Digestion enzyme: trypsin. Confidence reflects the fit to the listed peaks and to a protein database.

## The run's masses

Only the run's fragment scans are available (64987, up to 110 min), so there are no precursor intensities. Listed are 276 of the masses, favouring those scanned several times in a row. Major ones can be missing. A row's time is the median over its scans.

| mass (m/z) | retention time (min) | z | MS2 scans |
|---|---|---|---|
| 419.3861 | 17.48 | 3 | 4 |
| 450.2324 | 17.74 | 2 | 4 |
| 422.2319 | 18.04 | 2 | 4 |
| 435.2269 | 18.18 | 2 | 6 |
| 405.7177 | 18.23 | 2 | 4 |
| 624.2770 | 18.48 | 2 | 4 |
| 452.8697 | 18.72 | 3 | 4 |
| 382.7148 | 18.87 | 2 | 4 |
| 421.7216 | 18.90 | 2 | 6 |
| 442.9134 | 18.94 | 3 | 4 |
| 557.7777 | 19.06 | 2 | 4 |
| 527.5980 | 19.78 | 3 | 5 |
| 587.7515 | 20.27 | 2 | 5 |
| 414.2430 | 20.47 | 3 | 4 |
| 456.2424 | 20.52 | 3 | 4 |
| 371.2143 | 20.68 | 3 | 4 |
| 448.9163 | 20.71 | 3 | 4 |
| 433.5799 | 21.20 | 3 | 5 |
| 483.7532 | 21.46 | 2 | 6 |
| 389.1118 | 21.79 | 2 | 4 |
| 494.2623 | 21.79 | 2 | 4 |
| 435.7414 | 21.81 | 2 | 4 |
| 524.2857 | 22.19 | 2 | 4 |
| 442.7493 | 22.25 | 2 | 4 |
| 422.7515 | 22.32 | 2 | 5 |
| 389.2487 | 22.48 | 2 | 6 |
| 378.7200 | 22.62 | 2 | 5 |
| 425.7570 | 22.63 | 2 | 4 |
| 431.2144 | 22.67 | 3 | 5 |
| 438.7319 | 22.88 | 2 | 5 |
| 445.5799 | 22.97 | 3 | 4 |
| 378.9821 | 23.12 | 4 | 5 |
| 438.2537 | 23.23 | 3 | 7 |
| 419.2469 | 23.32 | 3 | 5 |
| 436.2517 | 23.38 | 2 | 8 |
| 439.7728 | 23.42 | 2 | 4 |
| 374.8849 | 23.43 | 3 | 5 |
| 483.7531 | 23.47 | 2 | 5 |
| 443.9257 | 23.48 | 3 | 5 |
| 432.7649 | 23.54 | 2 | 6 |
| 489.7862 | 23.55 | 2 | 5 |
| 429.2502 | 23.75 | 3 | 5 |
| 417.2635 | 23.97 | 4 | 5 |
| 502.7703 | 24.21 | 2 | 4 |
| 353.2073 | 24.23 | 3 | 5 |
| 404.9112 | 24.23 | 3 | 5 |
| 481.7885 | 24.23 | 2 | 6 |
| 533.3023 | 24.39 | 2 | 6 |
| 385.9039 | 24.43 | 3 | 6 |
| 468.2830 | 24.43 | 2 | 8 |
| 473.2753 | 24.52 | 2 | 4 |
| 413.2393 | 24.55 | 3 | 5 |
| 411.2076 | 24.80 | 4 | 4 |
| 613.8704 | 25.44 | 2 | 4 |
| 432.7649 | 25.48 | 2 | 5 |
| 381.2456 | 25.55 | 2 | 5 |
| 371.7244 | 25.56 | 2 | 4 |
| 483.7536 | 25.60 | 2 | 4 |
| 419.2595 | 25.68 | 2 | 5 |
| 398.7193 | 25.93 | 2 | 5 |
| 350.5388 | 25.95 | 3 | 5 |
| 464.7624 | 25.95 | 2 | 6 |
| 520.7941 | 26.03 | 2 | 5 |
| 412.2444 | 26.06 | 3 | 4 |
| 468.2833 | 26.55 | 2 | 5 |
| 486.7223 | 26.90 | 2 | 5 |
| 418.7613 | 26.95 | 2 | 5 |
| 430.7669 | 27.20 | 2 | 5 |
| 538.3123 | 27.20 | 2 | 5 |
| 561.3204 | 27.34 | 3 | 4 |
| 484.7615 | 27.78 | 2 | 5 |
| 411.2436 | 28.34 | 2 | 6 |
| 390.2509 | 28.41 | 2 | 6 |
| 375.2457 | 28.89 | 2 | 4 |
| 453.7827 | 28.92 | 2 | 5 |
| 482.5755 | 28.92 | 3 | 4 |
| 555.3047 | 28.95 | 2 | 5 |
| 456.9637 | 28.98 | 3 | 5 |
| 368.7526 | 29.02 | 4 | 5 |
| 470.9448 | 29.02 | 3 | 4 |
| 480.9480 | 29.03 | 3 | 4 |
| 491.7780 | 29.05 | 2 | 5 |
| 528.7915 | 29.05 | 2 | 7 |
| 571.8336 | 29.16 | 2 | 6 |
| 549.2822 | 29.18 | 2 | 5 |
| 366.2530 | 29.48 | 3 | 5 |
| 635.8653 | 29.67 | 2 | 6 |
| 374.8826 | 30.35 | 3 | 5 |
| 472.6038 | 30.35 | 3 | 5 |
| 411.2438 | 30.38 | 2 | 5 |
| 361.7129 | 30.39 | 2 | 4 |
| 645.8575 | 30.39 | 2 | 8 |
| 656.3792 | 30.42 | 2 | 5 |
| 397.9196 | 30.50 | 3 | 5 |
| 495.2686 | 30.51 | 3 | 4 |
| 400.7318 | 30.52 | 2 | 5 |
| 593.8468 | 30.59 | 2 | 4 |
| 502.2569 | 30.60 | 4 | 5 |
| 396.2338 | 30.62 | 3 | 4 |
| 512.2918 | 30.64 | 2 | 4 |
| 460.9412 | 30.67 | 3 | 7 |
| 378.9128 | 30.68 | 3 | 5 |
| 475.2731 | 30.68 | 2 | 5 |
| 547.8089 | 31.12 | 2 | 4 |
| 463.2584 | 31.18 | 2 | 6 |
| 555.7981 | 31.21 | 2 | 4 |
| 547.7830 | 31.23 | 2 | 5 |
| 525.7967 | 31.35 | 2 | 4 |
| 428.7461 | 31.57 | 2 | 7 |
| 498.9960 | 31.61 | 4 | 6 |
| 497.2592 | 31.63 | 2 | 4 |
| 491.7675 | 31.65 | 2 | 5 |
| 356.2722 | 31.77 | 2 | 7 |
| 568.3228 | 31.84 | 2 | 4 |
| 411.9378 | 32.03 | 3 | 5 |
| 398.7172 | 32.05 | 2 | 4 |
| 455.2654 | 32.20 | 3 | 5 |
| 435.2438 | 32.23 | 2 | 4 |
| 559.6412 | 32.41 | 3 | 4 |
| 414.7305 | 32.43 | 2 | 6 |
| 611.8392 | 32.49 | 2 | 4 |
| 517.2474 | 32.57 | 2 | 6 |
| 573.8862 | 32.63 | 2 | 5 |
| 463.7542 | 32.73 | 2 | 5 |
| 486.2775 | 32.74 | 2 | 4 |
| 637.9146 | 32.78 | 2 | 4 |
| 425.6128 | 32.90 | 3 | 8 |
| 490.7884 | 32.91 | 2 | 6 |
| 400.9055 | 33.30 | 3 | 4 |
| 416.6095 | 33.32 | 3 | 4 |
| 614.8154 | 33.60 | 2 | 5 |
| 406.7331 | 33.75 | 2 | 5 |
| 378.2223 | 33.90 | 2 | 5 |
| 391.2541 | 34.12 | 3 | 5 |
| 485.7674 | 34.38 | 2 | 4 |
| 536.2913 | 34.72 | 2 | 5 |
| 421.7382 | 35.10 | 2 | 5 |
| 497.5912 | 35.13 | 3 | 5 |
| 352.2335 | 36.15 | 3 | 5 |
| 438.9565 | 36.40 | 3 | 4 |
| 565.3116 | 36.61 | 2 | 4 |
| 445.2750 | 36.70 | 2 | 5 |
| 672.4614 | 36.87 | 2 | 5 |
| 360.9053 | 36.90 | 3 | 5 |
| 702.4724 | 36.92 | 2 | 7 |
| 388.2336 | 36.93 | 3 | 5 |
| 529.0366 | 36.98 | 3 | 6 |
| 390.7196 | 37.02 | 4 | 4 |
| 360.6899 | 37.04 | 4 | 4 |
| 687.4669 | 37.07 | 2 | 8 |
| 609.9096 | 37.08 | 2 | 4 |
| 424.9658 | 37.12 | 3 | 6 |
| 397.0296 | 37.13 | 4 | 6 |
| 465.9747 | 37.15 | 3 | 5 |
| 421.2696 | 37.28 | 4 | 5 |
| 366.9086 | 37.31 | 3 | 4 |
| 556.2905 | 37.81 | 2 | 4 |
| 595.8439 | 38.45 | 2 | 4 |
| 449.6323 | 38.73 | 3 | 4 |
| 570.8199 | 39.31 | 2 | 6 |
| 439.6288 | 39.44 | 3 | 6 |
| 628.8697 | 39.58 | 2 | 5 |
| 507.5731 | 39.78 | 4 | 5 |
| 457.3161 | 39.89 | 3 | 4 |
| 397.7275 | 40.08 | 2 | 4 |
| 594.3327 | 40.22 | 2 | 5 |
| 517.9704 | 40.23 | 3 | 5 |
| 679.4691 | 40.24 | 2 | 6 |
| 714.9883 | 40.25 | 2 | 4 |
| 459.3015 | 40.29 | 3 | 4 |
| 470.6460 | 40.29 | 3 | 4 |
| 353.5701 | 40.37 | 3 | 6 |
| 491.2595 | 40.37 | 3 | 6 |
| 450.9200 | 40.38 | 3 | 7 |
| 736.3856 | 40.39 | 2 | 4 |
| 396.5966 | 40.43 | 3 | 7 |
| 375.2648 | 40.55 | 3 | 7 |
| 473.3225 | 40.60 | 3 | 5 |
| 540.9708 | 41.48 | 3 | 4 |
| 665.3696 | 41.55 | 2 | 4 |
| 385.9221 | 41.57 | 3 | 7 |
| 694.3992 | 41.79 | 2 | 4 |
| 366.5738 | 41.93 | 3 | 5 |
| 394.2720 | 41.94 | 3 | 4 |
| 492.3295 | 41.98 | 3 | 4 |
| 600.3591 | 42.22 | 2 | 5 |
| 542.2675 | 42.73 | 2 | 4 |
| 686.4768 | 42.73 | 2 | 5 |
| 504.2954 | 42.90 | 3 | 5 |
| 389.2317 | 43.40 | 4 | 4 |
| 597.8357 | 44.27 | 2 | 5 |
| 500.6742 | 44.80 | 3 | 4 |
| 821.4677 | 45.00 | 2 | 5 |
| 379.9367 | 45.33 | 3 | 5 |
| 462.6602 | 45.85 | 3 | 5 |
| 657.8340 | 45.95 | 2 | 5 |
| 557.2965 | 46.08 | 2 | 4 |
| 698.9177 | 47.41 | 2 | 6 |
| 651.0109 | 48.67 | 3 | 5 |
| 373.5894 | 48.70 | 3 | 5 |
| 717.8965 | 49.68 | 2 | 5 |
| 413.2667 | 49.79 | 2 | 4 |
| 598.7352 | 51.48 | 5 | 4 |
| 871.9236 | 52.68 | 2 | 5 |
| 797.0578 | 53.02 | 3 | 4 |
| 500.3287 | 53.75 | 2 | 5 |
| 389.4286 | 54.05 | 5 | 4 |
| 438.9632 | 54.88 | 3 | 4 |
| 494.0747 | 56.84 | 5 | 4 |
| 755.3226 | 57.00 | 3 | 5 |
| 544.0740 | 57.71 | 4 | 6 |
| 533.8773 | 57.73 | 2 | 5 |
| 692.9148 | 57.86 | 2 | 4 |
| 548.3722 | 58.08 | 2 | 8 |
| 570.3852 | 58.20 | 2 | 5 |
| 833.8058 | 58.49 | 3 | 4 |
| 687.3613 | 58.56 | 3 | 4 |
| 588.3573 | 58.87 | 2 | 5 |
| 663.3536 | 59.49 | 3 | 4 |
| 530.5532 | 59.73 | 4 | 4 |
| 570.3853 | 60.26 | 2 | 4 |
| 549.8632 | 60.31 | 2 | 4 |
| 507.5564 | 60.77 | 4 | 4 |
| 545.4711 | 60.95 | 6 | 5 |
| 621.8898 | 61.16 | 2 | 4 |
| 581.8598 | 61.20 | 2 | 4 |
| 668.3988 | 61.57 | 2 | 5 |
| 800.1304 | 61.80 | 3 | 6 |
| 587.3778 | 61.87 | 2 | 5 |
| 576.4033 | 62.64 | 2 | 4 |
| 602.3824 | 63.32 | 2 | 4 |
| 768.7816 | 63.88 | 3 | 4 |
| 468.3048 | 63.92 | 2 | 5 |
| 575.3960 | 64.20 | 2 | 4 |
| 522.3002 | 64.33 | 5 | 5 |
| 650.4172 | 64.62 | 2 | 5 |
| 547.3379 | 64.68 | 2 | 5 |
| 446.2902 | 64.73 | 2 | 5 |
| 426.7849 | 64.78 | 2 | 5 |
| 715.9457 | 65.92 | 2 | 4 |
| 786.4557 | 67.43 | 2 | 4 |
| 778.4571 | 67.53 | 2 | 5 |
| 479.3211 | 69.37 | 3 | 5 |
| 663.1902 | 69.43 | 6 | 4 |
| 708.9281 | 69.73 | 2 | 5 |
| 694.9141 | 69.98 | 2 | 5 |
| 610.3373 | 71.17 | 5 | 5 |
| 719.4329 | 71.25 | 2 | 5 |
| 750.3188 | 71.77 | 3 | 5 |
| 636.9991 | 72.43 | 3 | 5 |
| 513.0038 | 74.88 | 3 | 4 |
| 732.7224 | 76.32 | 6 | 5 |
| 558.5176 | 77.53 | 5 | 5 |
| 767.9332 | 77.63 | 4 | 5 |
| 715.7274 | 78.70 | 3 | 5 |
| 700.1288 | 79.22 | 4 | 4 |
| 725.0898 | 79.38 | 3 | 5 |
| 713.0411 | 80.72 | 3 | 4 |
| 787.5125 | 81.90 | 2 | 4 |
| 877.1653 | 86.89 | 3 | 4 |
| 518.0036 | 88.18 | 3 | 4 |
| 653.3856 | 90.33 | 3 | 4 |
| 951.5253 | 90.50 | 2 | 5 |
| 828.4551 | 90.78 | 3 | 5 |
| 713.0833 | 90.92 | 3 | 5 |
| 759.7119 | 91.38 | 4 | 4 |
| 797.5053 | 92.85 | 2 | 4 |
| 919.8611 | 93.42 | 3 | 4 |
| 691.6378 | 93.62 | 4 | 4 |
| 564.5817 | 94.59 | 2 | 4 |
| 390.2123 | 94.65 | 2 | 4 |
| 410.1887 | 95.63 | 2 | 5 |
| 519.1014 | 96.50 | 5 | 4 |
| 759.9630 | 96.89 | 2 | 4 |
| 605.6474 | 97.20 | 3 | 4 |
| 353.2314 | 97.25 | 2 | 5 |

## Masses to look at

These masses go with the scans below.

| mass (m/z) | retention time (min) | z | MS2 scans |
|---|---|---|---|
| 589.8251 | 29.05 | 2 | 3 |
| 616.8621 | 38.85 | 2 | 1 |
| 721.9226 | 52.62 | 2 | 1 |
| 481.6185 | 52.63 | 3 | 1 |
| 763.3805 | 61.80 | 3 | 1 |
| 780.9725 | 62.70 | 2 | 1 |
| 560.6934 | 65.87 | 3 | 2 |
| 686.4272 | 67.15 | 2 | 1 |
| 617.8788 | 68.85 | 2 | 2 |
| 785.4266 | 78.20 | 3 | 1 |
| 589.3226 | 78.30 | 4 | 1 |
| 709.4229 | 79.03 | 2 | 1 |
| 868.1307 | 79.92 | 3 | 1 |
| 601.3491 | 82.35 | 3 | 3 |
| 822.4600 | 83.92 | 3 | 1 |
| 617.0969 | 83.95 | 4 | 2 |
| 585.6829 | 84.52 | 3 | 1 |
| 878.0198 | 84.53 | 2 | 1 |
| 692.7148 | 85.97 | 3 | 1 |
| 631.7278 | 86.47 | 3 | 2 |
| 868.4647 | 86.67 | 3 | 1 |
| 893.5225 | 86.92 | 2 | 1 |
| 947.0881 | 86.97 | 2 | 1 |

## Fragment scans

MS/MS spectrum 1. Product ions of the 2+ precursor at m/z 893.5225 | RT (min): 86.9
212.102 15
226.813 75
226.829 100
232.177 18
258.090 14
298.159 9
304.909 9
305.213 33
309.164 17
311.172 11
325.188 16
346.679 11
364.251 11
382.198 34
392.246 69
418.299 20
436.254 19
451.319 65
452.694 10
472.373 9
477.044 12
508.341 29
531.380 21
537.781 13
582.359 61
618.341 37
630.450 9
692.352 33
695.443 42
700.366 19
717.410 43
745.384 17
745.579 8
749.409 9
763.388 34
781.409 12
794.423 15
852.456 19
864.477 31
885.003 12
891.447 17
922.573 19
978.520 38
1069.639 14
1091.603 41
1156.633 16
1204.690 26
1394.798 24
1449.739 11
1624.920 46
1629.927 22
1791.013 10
Peak annotations: 451.319 y1+ | 582.359 y2+ | 695.443 y3+ | 922.573 y5+ | 1069.639 y6+ | 1394.798 y9+ | 392.246 b1+ | 618.341 b3+ | 717.410 b4+ | 864.477 b5+ | 978.520 b6+ | 1091.603 b7+ | 1204.690 b8+ | 364.251 a1+ | 885.003 parent-NH3++ | 700.366 int. PEVFNL | 305.213 tag ion
First choice: [+304.2071]-SPEVFNLIMK[+304.2071] (prob. 0.99)

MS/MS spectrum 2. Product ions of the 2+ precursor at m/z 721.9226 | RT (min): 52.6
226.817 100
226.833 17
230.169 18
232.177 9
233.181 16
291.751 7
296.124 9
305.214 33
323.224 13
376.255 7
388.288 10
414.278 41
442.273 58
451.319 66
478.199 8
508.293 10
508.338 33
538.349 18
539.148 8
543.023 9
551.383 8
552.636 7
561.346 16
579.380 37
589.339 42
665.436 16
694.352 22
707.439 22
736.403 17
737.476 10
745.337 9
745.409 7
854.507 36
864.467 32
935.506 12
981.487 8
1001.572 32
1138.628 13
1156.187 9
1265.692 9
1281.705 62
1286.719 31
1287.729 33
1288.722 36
Peak annotations: 451.319 y1+ | 508.338 y2+ | 579.380 y3+ | 707.439 y4+ | 854.507 y5+ | 1001.572 y6+ | 442.273 b1+ | 589.339 b2+ | 736.403 b3+ | 864.467 b4+ | 935.506 b5+ | 414.278 a1+ | 561.346 a2+ | 305.214 tag ion
First choice: [+304.2071]-HFFQAGK[+304.2071] (prob. 0.99)

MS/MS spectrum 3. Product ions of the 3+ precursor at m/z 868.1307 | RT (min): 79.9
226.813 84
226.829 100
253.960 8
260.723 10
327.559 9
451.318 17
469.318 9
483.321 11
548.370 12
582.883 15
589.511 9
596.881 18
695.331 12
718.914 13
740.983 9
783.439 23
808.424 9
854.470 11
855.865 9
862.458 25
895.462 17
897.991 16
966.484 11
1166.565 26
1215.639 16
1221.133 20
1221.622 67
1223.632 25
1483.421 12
Peak annotations: 695.331 y5+ | 808.424 y6+ | 895.462 y7+ | 966.484 y8+ | 1166.565 y10+ | 483.321 b3++ | 596.881 b5++ | 718.914 b7++ | 783.439 b8++ | 854.470 b10++ | 897.991 b11++ | 862.458 parent-NH3+++
First choice: [+304.2071]-EK[+304.2071]VNLEDEAASIIYQ[+0.9840]DR (prob. 0.90)

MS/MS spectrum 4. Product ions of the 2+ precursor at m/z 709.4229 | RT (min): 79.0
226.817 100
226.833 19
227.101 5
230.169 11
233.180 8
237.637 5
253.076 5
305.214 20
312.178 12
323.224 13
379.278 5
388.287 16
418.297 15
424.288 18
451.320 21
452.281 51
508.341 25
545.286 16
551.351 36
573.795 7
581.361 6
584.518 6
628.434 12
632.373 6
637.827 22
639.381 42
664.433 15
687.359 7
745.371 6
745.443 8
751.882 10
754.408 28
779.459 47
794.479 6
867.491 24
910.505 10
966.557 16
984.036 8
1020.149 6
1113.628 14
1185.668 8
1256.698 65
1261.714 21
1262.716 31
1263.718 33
Peak annotations: 451.320 y1+ | 508.341 y2+ | 639.381 y3+ | 754.408 y4+ | 867.491 y5+ | 966.557 y6+ | 452.281 b1+ | 551.351 b2+ | 664.433 b3+ | 779.459 b4+ | 910.505 b5+ | 424.288 a1+ | 305.214 tag ion
First choice: [+304.2071]-FVLDMGK[+304.2071] (prob. 0.99)

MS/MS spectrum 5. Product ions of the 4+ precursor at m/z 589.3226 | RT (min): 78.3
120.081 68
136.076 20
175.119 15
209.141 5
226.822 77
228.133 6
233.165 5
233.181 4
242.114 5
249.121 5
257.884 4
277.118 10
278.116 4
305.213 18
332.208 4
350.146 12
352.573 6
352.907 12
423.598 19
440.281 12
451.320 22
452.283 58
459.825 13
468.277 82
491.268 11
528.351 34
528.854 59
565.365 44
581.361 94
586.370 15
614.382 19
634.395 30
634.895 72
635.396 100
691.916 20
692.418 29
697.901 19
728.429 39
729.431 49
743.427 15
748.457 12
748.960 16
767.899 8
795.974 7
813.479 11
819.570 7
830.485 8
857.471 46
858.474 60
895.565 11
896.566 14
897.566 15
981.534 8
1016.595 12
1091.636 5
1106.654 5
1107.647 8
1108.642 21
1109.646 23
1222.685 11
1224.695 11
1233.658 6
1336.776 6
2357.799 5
Peak annotations: 451.320 y1+ | 614.382 y2+ | 743.427 y3+ | 981.534 y5+ | 491.268 y5++ | 767.899 y9++ | 452.283 b1+ | 565.365 b2+ | 120.081 immonium F | 136.076 immonium Y | 305.213 tag ion
First choice: [+304.2071]-FIPSAYNLYTHEYK[+304.2071] (prob. 0.99)

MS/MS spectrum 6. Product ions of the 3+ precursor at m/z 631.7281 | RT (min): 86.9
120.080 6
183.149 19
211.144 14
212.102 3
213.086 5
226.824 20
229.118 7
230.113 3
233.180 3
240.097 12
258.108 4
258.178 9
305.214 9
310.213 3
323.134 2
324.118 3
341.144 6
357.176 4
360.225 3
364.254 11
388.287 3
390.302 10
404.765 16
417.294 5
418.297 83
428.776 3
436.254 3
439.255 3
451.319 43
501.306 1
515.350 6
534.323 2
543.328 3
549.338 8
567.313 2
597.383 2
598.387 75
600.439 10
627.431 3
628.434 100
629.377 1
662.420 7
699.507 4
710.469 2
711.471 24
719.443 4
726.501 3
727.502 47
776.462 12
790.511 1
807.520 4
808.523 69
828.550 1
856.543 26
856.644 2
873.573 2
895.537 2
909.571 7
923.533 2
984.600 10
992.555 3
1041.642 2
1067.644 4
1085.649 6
Peak annotations: 451.319 y1+ | 598.387 y2+ | 711.471 y3+ | 808.523 y4+ | 404.765 y4++ | 909.571 y5+ | 418.297 b1+ | 515.350 b2+ | 628.434 b3+ | 727.502 b4+ | 856.543 b5+ | 984.600 b6+ | 1085.649 b7+ | 790.511 y4-H2O+ | 1067.644 b7-H2O+ | 390.302 a1+ | 600.439 a3+ | 699.507 a4+ | 828.550 a5+ | 183.149 int. PI-CO | 211.144 int. PI | 212.102 int. QT-H2O | 229.118 int. VE | 230.113 int. QT | 240.097 int. EQ-H2O | 258.108 int. EQ | 310.213 int. PIV | 357.176 int. VEQ | 439.255 int. PIVE | 567.313 int. PIVEQ | 120.080 immonium F | 305.214 tag ion
First choice: [+304.2071]-LPIVEQTPLFK[+304.2071] (prob. 0.99)

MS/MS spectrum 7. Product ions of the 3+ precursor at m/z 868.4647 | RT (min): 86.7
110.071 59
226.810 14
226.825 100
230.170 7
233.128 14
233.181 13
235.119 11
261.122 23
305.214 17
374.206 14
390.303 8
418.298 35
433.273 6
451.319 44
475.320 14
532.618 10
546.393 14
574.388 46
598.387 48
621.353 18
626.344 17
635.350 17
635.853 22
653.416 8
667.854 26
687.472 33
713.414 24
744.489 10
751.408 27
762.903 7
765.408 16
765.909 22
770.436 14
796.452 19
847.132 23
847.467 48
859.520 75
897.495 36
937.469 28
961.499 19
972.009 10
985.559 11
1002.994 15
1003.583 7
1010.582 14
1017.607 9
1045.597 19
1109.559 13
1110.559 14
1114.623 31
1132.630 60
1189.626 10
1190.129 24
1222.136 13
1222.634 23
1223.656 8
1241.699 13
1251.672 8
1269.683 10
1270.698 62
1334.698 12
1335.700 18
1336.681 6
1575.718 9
Peak annotations: 451.319 y1+ | 598.387 y2+ | 713.414 y3+ | 961.499 y5+ | 1334.698 y8+ | 667.854 y8++ | 418.298 b1+ | 475.320 b2+ | 574.388 b3+ | 687.472 b4+ | 744.489 b5+ | 859.520 b6+ | 1045.597 b7+ | 1132.630 b8+ | 1269.683 b9+ | 635.350 b9++ | 765.408 b11++ | 796.452 y4-CH4SO+ | 897.495 y5-CH4SO+ | 1010.582 y6-CH4SO+ | 1270.698 y8-CH4SO+ | 635.853 y8-CH4SO++ | 1114.623 b8-H2O+ | 1251.672 b9-H2O+ | 626.344 b9-H2O++ | 390.303 a1+ | 546.393 a3+ | 1017.607 a7+ | 1241.699 a9+ | 847.132 parent-CH4SO+++ | 233.128 int. PY-CO | 235.119 int. HP | 261.122 int. PY | 374.206 int. PYL | 110.071 immonium H | 305.214 tag ion | 765.909 b11++ iso1 | 847.467 parent-CH4SO+++ iso1 | 1335.700 y8+ iso1
First choice: [+304.2071]-LGVLGDWSHPYLTM[+15.9949]DFK[+304.2071] (prob. 0.99)

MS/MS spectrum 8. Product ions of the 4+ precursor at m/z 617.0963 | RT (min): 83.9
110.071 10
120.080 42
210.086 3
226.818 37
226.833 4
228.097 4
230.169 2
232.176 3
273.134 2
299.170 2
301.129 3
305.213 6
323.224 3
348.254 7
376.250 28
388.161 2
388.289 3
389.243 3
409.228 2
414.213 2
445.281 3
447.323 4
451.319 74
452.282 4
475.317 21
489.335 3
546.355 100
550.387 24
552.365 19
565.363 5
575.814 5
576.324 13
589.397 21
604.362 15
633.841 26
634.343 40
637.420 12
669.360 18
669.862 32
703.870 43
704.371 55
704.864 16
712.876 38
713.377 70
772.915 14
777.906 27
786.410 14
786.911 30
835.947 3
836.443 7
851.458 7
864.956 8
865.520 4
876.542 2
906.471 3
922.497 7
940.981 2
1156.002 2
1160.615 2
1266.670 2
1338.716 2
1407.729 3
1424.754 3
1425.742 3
Peak annotations: 451.319 y1+ | 550.387 y2+ | 637.420 y3+ | 445.281 b5++ | 576.324 b7++ | 1266.670 b8+ | 633.841 b8++ | 669.360 b9++ | 1424.754 b10+ | 712.876 b10++ | 786.410 b11++ | 835.947 b12++ | 389.243 y5-H2O++ | 876.542 y6-H2O+ | 1407.729 b10-NH3+ | 703.870 b10-H2O++ | 906.471 b14-NH3++ | 120.080 immonium F | 305.213 tag ion | 634.343 b8++ iso1 | 704.371 b10-H2O++ iso1
First choice: [+304.2071]-RLPAFFDDASFVGTSVK[+304.2071] (prob. 0.99)

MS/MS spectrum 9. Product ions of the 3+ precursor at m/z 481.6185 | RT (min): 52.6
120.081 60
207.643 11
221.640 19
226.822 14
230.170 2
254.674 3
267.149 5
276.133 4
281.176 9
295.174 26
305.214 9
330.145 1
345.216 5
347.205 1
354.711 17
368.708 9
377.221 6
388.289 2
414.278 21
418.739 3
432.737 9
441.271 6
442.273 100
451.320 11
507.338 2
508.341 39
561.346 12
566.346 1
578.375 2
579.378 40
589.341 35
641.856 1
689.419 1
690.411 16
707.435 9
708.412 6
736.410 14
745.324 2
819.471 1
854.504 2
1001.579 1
The same neutral mass as scan 2, at another charge and at about the same time. The peaks in common include that scan's b2+, b3+, y1+, y2+, y3+, y4+, y5+ and y6+.
Peak annotations: 451.320 y1+ | 508.341 y2+ | 254.674 y2++ | 579.378 y3+ | 707.435 y4+ | 854.504 y5+ | 1001.579 y6+ | 442.273 b1+ | 221.640 b1++ | 589.341 b2+ | 295.174 b2++ | 736.410 b3+ | 368.708 b3++ | 432.737 b4++ | 690.411 y4-NH3+ | 414.278 a1+ | 561.346 a2+ | 708.412 a3+ | 276.133 int. FQ | 120.081 immonium F | 305.214 tag ion
First choice: [+304.2071]-HFFQAGK[+304.2071] (prob. 0.99)

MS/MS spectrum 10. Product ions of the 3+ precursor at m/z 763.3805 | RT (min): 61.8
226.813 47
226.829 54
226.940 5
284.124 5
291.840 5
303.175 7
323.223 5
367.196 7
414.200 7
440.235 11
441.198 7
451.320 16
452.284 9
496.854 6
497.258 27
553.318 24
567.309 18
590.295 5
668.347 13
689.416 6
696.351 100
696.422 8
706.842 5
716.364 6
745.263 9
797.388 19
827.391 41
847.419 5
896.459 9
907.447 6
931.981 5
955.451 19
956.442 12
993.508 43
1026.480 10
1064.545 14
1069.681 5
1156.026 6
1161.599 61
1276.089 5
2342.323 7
Peak annotations: 303.175 y3+ | 440.235 y4+ | 553.318 y5+ | 668.347 y6+ | 797.388 y7+ | 896.459 y8+ | 993.508 y9+ | 497.258 y9++ | 1064.545 y10+ | 1161.599 y11+ | 452.284 b1+ | 567.309 b2+ | 696.351 b3+ | 827.391 b4+ | 955.451 b5+ | 1026.480 b6+ | 367.196 int. TPAP | 441.198 int. PVED
First choice: [+304.2071]-FDEMQATPAPVEDIHGAR (prob. 0.99)

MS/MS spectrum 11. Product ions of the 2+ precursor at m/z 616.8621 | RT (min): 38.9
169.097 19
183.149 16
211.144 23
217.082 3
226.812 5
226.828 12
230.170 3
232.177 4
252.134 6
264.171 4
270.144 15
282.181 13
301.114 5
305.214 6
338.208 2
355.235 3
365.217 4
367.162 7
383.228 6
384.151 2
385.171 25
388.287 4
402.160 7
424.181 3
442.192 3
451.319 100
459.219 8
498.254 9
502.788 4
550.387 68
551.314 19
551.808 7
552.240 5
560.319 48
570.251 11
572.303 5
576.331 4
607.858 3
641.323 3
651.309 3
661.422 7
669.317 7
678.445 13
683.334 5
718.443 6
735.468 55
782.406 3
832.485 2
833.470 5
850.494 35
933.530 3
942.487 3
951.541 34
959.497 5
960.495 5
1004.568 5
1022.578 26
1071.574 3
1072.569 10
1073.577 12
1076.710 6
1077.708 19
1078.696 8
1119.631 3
Peak annotations: 451.319 y1+ | 550.387 y2+ | 678.445 y3+ | 735.468 y4+ | 850.494 y5+ | 951.541 y6+ | 1022.578 y7+ | 1119.631 y8+ | 560.319 y8++ | 211.144 b2+ | 282.181 b3+ | 383.228 b4+ | 498.254 b5+ | 683.334 b7+ | 782.406 b8+ | 661.422 y3-NH3+ | 718.443 y4-NH3+ | 832.485 y5-H2O+ | 833.470 y5-NH3+ | 933.530 y6-H2O+ | 1004.568 y7-H2O+ | 502.788 y7-H2O++ | 551.314 y8-H2O++ | 551.808 y8-NH3++ | 264.171 b3-H2O+ | 365.217 b4-H2O+ | 183.149 a2+ | 355.235 a4+ | 607.858 parent-H2O++ | 169.097 int. PA | 217.082 int. TD | 252.134 int. PAT-H2O | 270.144 int. PAT | 301.114 int. DGQ | 385.171 int. PATD | 402.160 int. TDGQ | 442.192 int. PATDG | 570.251 int. PATDGQ | 305.214 tag ion
First choice: LPATDGQVK[+304.2071] (prob. 0.99)

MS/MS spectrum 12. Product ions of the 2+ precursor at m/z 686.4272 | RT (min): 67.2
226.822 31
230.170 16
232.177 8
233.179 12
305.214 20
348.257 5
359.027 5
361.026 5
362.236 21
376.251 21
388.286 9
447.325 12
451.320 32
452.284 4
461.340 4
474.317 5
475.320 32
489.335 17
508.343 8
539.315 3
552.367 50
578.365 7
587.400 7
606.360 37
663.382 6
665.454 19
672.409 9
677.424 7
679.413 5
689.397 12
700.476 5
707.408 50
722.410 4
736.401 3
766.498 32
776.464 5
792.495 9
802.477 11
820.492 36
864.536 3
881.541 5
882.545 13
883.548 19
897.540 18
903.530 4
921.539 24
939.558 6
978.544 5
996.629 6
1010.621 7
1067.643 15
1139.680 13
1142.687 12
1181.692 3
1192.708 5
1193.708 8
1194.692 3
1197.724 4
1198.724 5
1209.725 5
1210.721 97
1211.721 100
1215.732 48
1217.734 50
Peak annotations: 451.320 y1+ | 552.367 y2+ | 665.454 y3+ | 766.498 y4+ | 897.540 y5+ | 1010.621 y6+ | 362.236 b1+ | 475.320 b2+ | 606.360 b3+ | 707.408 b4+ | 820.492 b5+ | 921.539 b6+ | 689.397 b4-H2O+ | 802.477 b5-H2O+ | 903.530 b6-H2O+ | 447.325 a2+ | 578.365 a3+ | 679.413 a4+ | 792.495 a5+ | 677.424 parent-H2O++ | 305.214 tag ion
First choice: [+304.2071]-GLMTITK[+304.2071] (prob. 0.99)

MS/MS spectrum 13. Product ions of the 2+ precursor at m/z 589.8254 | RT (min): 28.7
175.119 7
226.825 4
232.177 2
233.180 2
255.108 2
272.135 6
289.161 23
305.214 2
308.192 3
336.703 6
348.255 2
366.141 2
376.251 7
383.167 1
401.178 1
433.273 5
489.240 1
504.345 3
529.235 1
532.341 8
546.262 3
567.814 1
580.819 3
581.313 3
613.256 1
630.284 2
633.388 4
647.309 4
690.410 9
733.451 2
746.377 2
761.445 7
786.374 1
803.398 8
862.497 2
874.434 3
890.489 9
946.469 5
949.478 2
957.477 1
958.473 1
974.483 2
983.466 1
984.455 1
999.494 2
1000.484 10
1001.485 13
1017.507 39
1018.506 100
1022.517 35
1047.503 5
Peak annotations: 175.119 y1+ | 289.161 y2+ | 489.240 y4+ | 546.262 y5+ | 647.309 y6+ | 746.377 y7+ | 803.398 y8+ | 376.251 b1+ | 433.273 b2+ | 532.341 b3+ | 633.388 b4+ | 690.410 b5+ | 761.445 b6+ | 890.489 b7+ | 272.135 y2-NH3+ | 401.178 y3-NH3+ | 529.235 y5-NH3+ | 630.284 y6-NH3+ | 786.374 y8-NH3+ | 348.255 a1+ | 504.345 a3+ | 733.451 a6+ | 862.497 a7+ | 580.819 parent-H2O++ | 581.313 parent-NH3++ | 305.214 tag ion
First choice: [+304.2071]-AGVTGAENR (prob. 0.99)

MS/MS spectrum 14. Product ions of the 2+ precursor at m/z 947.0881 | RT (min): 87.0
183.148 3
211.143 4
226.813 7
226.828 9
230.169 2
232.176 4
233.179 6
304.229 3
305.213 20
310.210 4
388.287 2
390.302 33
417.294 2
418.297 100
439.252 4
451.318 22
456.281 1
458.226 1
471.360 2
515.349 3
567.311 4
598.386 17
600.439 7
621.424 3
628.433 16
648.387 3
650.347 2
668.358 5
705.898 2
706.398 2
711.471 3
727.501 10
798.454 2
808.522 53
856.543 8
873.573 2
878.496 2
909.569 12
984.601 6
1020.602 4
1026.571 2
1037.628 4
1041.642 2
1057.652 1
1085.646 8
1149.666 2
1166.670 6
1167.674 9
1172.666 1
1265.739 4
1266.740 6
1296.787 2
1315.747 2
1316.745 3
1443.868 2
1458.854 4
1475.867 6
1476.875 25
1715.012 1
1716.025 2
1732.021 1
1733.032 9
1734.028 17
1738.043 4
Same neutral mass as scan 6, at another charge and at about the same time. The peaks in common include that scan's b5+, b6+, b7+, y1+, y2+, y3+, y4+ and y5+.
Peak annotations: 451.318 y1+ | 598.386 y2+ | 711.471 y3+ | 808.522 y4+ | 909.569 y5+ | 1037.628 y6+ | 1166.670 y7+ | 1265.739 y8+ | 1475.867 y10+ | 418.297 b1+ | 515.349 b2+ | 628.433 b3+ | 727.501 b4+ | 856.543 b5+ | 984.601 b6+ | 1085.646 b7+ | 1020.602 y6-NH3+ | 1458.854 y10-NH3+ | 390.302 a1+ | 600.439 a3+ | 1057.652 a7+ | 183.148 int. PI-CO | 211.143 int. PI | 310.210 int. PIV | 439.252 int. PIVE | 458.226 int. VEQT | 567.311 int. PIVEQ | 668.358 int. PIVEQT | 305.213 tag ion | 1167.674 y7+ iso1 | 1266.740 y8+ iso1
First choice: [+304.2071]-LPIVEQTPLFK[+304.2071] (prob. 0.99)

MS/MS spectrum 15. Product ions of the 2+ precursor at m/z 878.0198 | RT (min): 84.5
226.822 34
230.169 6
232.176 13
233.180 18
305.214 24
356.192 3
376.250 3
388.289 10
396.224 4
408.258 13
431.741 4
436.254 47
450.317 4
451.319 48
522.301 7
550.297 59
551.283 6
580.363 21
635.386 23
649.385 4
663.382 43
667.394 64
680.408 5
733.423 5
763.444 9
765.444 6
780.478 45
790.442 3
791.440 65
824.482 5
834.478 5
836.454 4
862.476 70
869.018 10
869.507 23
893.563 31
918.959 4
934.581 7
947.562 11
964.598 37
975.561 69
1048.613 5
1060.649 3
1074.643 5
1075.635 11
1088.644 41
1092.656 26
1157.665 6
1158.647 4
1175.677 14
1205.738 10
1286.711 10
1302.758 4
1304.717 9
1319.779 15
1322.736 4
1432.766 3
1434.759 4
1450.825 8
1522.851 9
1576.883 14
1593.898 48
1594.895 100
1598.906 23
Peak annotations: 451.319 y1+ | 580.363 y2+ | 667.394 y3+ | 780.478 y4+ | 893.563 y5+ | 964.598 y6+ | 1092.656 y7+ | 1205.738 y8+ | 1319.779 y9+ | 436.254 b1+ | 550.297 b2+ | 663.382 b3+ | 791.440 b4+ | 862.476 b5+ | 975.561 b6+ | 1088.644 b7+ | 1175.677 b8+ | 1304.717 b9+ | 649.385 y3-H2O+ | 763.444 y4-NH3+ | 1074.643 y7-H2O+ | 1075.635 y7-NH3+ | 1302.758 y9-NH3+ | 1157.665 b8-H2O+ | 1158.647 b8-NH3+ | 1286.711 b9-H2O+ | 408.258 a1+ | 522.301 a2+ | 635.386 a3+ | 834.478 a5+ | 947.562 a6+ | 1060.649 a7+ | 869.018 parent-H2O++ | 869.507 parent-NH3++ | 356.192 int. NIQ | 305.214 tag ion
First choice: [+304.2071]-MNIQALLSEK[+304.2071] (prob. 0.99)

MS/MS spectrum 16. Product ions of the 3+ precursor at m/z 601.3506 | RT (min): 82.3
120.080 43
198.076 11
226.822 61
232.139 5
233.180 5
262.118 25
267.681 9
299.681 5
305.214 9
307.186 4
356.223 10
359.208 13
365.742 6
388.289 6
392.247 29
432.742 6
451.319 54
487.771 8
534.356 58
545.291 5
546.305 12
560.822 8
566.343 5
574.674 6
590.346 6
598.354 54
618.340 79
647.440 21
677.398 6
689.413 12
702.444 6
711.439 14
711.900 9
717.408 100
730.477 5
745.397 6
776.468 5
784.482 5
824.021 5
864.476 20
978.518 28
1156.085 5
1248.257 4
Against scan 1, this peptide measures about 16.00 Da heavier. The peaks in common include scan 1's b1+, b3+, b4+, b5+, b6+ and y1+. Shifted by that mass: that scan's y2+ to 598.354, y3+ to 711.439.
Peak annotations: 451.319 y1+ | 598.354 y2+ | 299.681 y2++ | 711.439 y3+ | 356.223 y3++ | 392.247 b1+ | 618.340 b3+ | 717.408 b4+ | 864.476 b5+ | 978.518 b6+ | 534.356 y2-CH4SO+ | 267.681 y2-CH4SO++ | 647.440 y3-CH4SO+ | 590.346 a3+ | 689.413 a4+ | 262.118 int. FN | 120.080 immonium F | 305.214 tag ion
First choice: [+304.2071]-SPEVFNLIM[+15.9949]K[+304.2071] (prob. 0.99)

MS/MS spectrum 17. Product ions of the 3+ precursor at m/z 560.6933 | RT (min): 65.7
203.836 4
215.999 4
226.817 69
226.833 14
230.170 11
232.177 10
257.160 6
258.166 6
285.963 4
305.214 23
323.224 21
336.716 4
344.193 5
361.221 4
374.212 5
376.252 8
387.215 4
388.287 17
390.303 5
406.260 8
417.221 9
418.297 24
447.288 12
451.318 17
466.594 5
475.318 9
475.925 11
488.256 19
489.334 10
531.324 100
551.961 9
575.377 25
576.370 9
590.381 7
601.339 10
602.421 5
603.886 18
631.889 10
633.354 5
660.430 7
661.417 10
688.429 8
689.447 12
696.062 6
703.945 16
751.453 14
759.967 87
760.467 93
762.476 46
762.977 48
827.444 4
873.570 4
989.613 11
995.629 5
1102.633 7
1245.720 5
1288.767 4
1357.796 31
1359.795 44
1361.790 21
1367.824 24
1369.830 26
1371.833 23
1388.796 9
Peak annotations: 361.221 y3+ | 531.324 y5+ | 631.889 y9++ | 418.297 b1+ | 489.334 b2+ | 602.421 b3+ | 575.377 b5++ | 603.886 b6++ | 660.430 b7++ | 703.945 b8++ | 257.160 y2-NH3+ | 344.193 y3-NH3+ | 390.303 a1+ | 661.417 int. LK[+304.2071]D | 305.214 tag ion
First choice: [+304.2071]-LALK[+304.2071]DGLSVR (prob. 0.99)

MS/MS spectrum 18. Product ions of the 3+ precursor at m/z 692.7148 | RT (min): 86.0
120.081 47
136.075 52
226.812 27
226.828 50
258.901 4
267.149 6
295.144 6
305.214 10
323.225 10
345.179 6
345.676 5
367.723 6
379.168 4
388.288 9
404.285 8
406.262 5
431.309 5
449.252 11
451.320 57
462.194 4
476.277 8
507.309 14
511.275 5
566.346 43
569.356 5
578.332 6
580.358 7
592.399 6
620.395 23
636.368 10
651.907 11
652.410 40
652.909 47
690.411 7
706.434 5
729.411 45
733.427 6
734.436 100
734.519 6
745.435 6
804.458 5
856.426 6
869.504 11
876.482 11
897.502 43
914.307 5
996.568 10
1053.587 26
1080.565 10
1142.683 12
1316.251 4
Peak annotations: 451.320 y1+ | 566.346 y2+ | 729.411 y3+ | 876.482 y4+ | 1080.565 y6+ | 406.262 b1+ | 507.309 b2+ | 620.395 b3+ | 734.436 b4+ | 897.502 b5+ | 996.568 b6+ | 1053.587 b7+ | 592.399 a3+ | 869.504 a5+ | 267.149 int. FF-CO | 295.144 int. FF | 120.081 immonium F | 136.075 immonium Y | 305.214 tag ion
First choice: [+304.2071]-TTLNYVGFFYDK[+304.2071] (prob. 0.99)

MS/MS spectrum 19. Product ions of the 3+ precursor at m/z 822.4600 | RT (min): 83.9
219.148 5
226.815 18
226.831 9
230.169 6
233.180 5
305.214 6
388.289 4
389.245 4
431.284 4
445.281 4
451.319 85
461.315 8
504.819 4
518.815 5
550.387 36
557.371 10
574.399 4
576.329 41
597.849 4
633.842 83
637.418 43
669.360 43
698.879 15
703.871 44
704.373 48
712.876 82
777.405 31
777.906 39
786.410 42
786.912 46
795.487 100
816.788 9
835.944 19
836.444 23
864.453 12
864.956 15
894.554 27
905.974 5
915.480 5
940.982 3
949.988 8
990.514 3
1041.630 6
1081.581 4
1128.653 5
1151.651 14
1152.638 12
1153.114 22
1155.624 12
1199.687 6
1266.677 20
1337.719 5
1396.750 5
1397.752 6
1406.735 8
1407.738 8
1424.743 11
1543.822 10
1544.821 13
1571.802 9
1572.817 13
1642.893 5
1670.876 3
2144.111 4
Same neutral mass as scan 8, in a different charge state and at about the same time. Recurring here: scan 8's b9++, b10+, b10++, b11++, b12++, y1+, y2+ and y3+.
Peak annotations: 451.319 y1+ | 550.387 y2+ | 637.418 y3+ | 795.487 y5+ | 894.554 y6+ | 1041.630 y7+ | 1128.653 y8+ | 1199.687 y9+ | 461.315 b1+ | 574.399 b2+ | 445.281 b5++ | 518.815 b6++ | 1151.651 b7+ | 576.329 b7++ | 1266.677 b8+ | 633.842 b8++ | 1337.719 b9+ | 669.360 b9++ | 1424.743 b10+ | 712.876 b10++ | 1571.802 b11+ | 786.410 b11++ | 1670.876 b12+ | 835.944 b12++ | 864.453 b13++ | 389.245 y5-H2O++ | 557.371 b2-NH3+ | 1406.735 b10-H2O+ | 703.871 b10-H2O++ | 777.405 b11-H2O++ | 905.974 b14-H2O++ | 949.988 b15-NH3++ | 1396.750 a10+ | 1543.822 a11+ | 1642.893 a12+ | 816.788 parent-NH3+++ | 305.214 tag ion | 704.373 b10-H2O++ iso1 | 777.906 b11-H2O++ iso1 | 786.912 b11++ iso1 | 836.444 b12++ iso1 | 864.956 b13++ iso1 | 1397.752 a10+ iso1 | 1407.738 b10-H2O+ iso1 | 1544.821 a11+ iso1 | 1572.817 b11+ iso1
First choice: [+304.2071]-RLPAFFDDASFVGTSVK[+304.2071] (prob. 0.99)

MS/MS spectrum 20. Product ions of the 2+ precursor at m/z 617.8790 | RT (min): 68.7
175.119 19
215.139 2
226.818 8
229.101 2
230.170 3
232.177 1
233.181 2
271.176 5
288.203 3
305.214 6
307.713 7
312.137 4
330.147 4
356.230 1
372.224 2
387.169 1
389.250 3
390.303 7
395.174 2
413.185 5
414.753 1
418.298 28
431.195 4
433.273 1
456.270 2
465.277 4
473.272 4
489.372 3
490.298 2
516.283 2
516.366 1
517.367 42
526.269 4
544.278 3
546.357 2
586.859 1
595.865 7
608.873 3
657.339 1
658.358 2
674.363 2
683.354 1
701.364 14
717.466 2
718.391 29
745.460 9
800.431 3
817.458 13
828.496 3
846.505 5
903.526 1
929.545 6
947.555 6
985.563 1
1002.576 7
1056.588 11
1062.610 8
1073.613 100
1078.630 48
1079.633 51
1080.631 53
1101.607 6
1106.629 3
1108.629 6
Peak annotations: 175.119 y1+ | 288.203 y2+ | 389.250 y3+ | 490.298 y4+ | 718.391 y6+ | 817.458 y7+ | 418.298 b1+ | 517.367 b2+ | 745.460 b4+ | 846.505 b5+ | 947.555 b6+ | 271.176 y2-NH3+ | 372.224 y3-NH3+ | 473.272 y4-NH3+ | 701.364 y6-NH3+ | 800.431 y7-NH3+ | 828.496 b5-H2O+ | 929.545 b6-H2O+ | 390.303 a1+ | 489.372 a2+ | 717.466 a4+ | 608.873 parent-H2O++ | 312.137 int. PMT-H2O | 330.147 int. PMT | 431.195 int. PMTT | 544.278 int. PMTTI | 305.214 tag ion
First choice: [+304.2071]-LVPMTTIR (prob. 0.99)

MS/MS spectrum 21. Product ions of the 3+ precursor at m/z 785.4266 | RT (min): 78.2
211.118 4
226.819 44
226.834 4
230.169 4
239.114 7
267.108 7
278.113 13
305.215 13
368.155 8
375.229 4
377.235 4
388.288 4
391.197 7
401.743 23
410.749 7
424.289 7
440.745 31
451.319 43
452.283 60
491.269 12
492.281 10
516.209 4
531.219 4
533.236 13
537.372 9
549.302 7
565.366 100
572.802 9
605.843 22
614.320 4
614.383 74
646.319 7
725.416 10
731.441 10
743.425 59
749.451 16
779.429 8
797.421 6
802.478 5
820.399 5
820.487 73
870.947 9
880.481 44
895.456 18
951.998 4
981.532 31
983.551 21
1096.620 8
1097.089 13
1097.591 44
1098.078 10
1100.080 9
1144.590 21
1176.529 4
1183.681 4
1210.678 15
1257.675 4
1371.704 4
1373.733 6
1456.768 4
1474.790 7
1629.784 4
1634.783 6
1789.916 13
Same neutral mass as scan 5, in a different charge state and at about the same time. Shared peaks include that scan's b1+, b2+, y1+, y2+, y3+, y5+ and y5++.
Peak annotations: 451.319 y1+ | 614.383 y2+ | 743.425 y3+ | 880.481 y4+ | 440.745 y4++ | 981.532 y5+ | 491.269 y5++ | 1144.590 y6+ | 572.802 y6++ | 1257.675 y7+ | 1789.916 y12+ | 895.456 y12++ | 951.998 y13++ | 452.283 b1+ | 565.366 b2+ | 749.451 b4+ | 820.487 b5+ | 983.551 b6+ | 1097.591 b7+ | 1210.678 b8+ | 1373.733 b9+ | 1474.790 b10+ | 870.947 b12++ | 725.416 y3-H2O+ | 731.441 b4-H2O+ | 802.478 b5-H2O+ | 1456.768 b10-H2O+ | 797.421 b11-H2O++ | 424.289 a1+ | 537.372 a2+ | 779.429 parent-H2O+++ | 211.118 int. TH-CO | 239.114 int. TH | 267.108 int. HE | 278.113 int. YN | 368.155 int. THE | 391.197 int. YNL | 531.219 int. YTHE | 533.236 int. PSAYN | 646.319 int. PSAYNL | 305.215 tag ion
First choice: [+304.2071]-FIPSAYNLYTHEYK[+304.2071] (prob. 0.99)

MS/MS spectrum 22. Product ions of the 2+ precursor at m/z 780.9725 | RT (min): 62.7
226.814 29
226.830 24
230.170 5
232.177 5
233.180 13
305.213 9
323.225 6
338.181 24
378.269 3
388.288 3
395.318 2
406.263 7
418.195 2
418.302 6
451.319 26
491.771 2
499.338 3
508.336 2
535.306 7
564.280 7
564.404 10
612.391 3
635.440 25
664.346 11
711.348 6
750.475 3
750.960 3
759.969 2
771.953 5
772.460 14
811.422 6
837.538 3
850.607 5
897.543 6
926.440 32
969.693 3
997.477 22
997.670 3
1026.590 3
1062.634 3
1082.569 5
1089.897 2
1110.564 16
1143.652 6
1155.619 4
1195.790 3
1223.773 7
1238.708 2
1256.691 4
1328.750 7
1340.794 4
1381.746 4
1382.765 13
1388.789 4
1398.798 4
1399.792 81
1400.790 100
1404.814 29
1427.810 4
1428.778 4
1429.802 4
Peak annotations: 338.181 y2+ | 564.280 y4+ | 711.348 y5+ | 1143.652 y6+ | 418.302 b1+ | 850.607 b2+ | 997.670 b3+ | 1223.773 b5+ | 612.391 b5++ | 969.693 a3+ | 772.460 parent-NH3++ | 305.213 tag ion
First choice: [+304.2071]-LK[+304.2071]FPEYR (prob. 0.90)

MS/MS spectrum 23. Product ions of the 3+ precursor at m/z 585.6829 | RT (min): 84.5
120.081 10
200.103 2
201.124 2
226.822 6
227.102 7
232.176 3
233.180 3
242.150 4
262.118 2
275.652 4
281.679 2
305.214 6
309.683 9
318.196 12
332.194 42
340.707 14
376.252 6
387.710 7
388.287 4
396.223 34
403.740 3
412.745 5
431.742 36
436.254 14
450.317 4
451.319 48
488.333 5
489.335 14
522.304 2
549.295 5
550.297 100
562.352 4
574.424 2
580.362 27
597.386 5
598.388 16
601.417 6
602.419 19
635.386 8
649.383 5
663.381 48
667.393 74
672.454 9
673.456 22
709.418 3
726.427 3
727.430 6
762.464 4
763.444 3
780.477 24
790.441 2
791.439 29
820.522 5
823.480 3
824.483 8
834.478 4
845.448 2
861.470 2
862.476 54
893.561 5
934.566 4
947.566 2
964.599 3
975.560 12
Same neutral mass as scan 15, in a different charge state and at about the same time. The peaks in common include that scan's b5+, b6+, y1+, y2+, y3+, y4+, y5+ and y6+.
Peak annotations: 451.319 y1+ | 580.362 y2+ | 667.393 y3+ | 780.477 y4+ | 893.561 y5+ | 964.599 y6+ | 436.254 b1+ | 550.297 b2+ | 663.381 b3+ | 791.439 b4+ | 862.476 b5+ | 975.560 b6+ | 562.352 y2-H2O+ | 281.679 y2-H2O++ | 649.383 y3-H2O+ | 762.464 y4-H2O+ | 763.444 y4-NH3+ | 947.566 y6-NH3+ | 845.448 b5-NH3+ | 522.304 a2+ | 635.386 a3+ | 834.478 a5+ | 200.103 int. QA | 201.124 int. LS | 242.150 int. IQ | 305.214 tag ion
First choice: [+304.2071]-MNIQALLSEK[+304.2071] (prob. 0.99)

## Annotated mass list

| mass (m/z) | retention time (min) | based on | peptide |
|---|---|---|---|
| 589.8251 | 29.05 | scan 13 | [+304.2071]-AGVTGAENR |
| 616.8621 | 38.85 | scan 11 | LPATDGQVK[+304.2071] |
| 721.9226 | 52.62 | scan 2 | [+304.2071]-HFFQAGK[+304.2071] |
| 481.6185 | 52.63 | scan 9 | [+304.2071]-HFFQAGK[+304.2071] |
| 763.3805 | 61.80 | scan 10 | [+304.2071]-FDEMQATPAPVEDIHGAR |
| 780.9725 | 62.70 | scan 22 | [+304.2071]-LK[+304.2071]FPEYR |
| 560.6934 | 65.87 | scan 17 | [+304.2071]-LALK[+304.2071]DGLSVR |
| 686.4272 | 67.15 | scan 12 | [+304.2071]-GLMTITK[+304.2071] |
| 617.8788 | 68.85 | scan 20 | [+304.2071]-LVPMTTIR |
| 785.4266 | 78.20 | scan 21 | [+304.2071]-FIPSAYNLYTHEYK[+304.2071] |
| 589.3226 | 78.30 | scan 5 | [+304.2071]-FIPSAYNLYTHEYK[+304.2071] |
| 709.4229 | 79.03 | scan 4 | [+304.2071]-FVLDMGK[+304.2071] |
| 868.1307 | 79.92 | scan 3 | [+304.2071]-EK[+304.2071]VNLEDEAASIIYQ[+0.9840]DR |
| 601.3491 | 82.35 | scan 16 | [+304.2071]-SPEVFNLIM[+15.9949]K[+304.2071] |
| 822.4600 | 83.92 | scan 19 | [+304.2071]-RLPAFFDDASFVGTSVK[+304.2071] |
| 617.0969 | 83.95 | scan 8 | [+304.2071]-RLPAFFDDASFVGTSVK[+304.2071] |
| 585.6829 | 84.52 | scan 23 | [+304.2071]-MNIQALLSEK[+304.2071] |
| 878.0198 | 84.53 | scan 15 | [+304.2071]-MNIQALLSEK[+304.2071] |
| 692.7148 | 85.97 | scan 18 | [+304.2071]-TTLNYVGFFYDK[+304.2071] |
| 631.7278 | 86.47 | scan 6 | [+304.2071]-LPIVEQTPLFK[+304.2071] |
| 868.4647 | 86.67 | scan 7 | [+304.2071]-LGVLGDWSHPYLTM[+15.9949]DFK[+304.2071] |
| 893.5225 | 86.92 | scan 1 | [+304.2071]-SPEVFNLIMK[+304.2071] |
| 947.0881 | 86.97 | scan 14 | [+304.2071]-LPIVEQTPLFK[+304.2071] |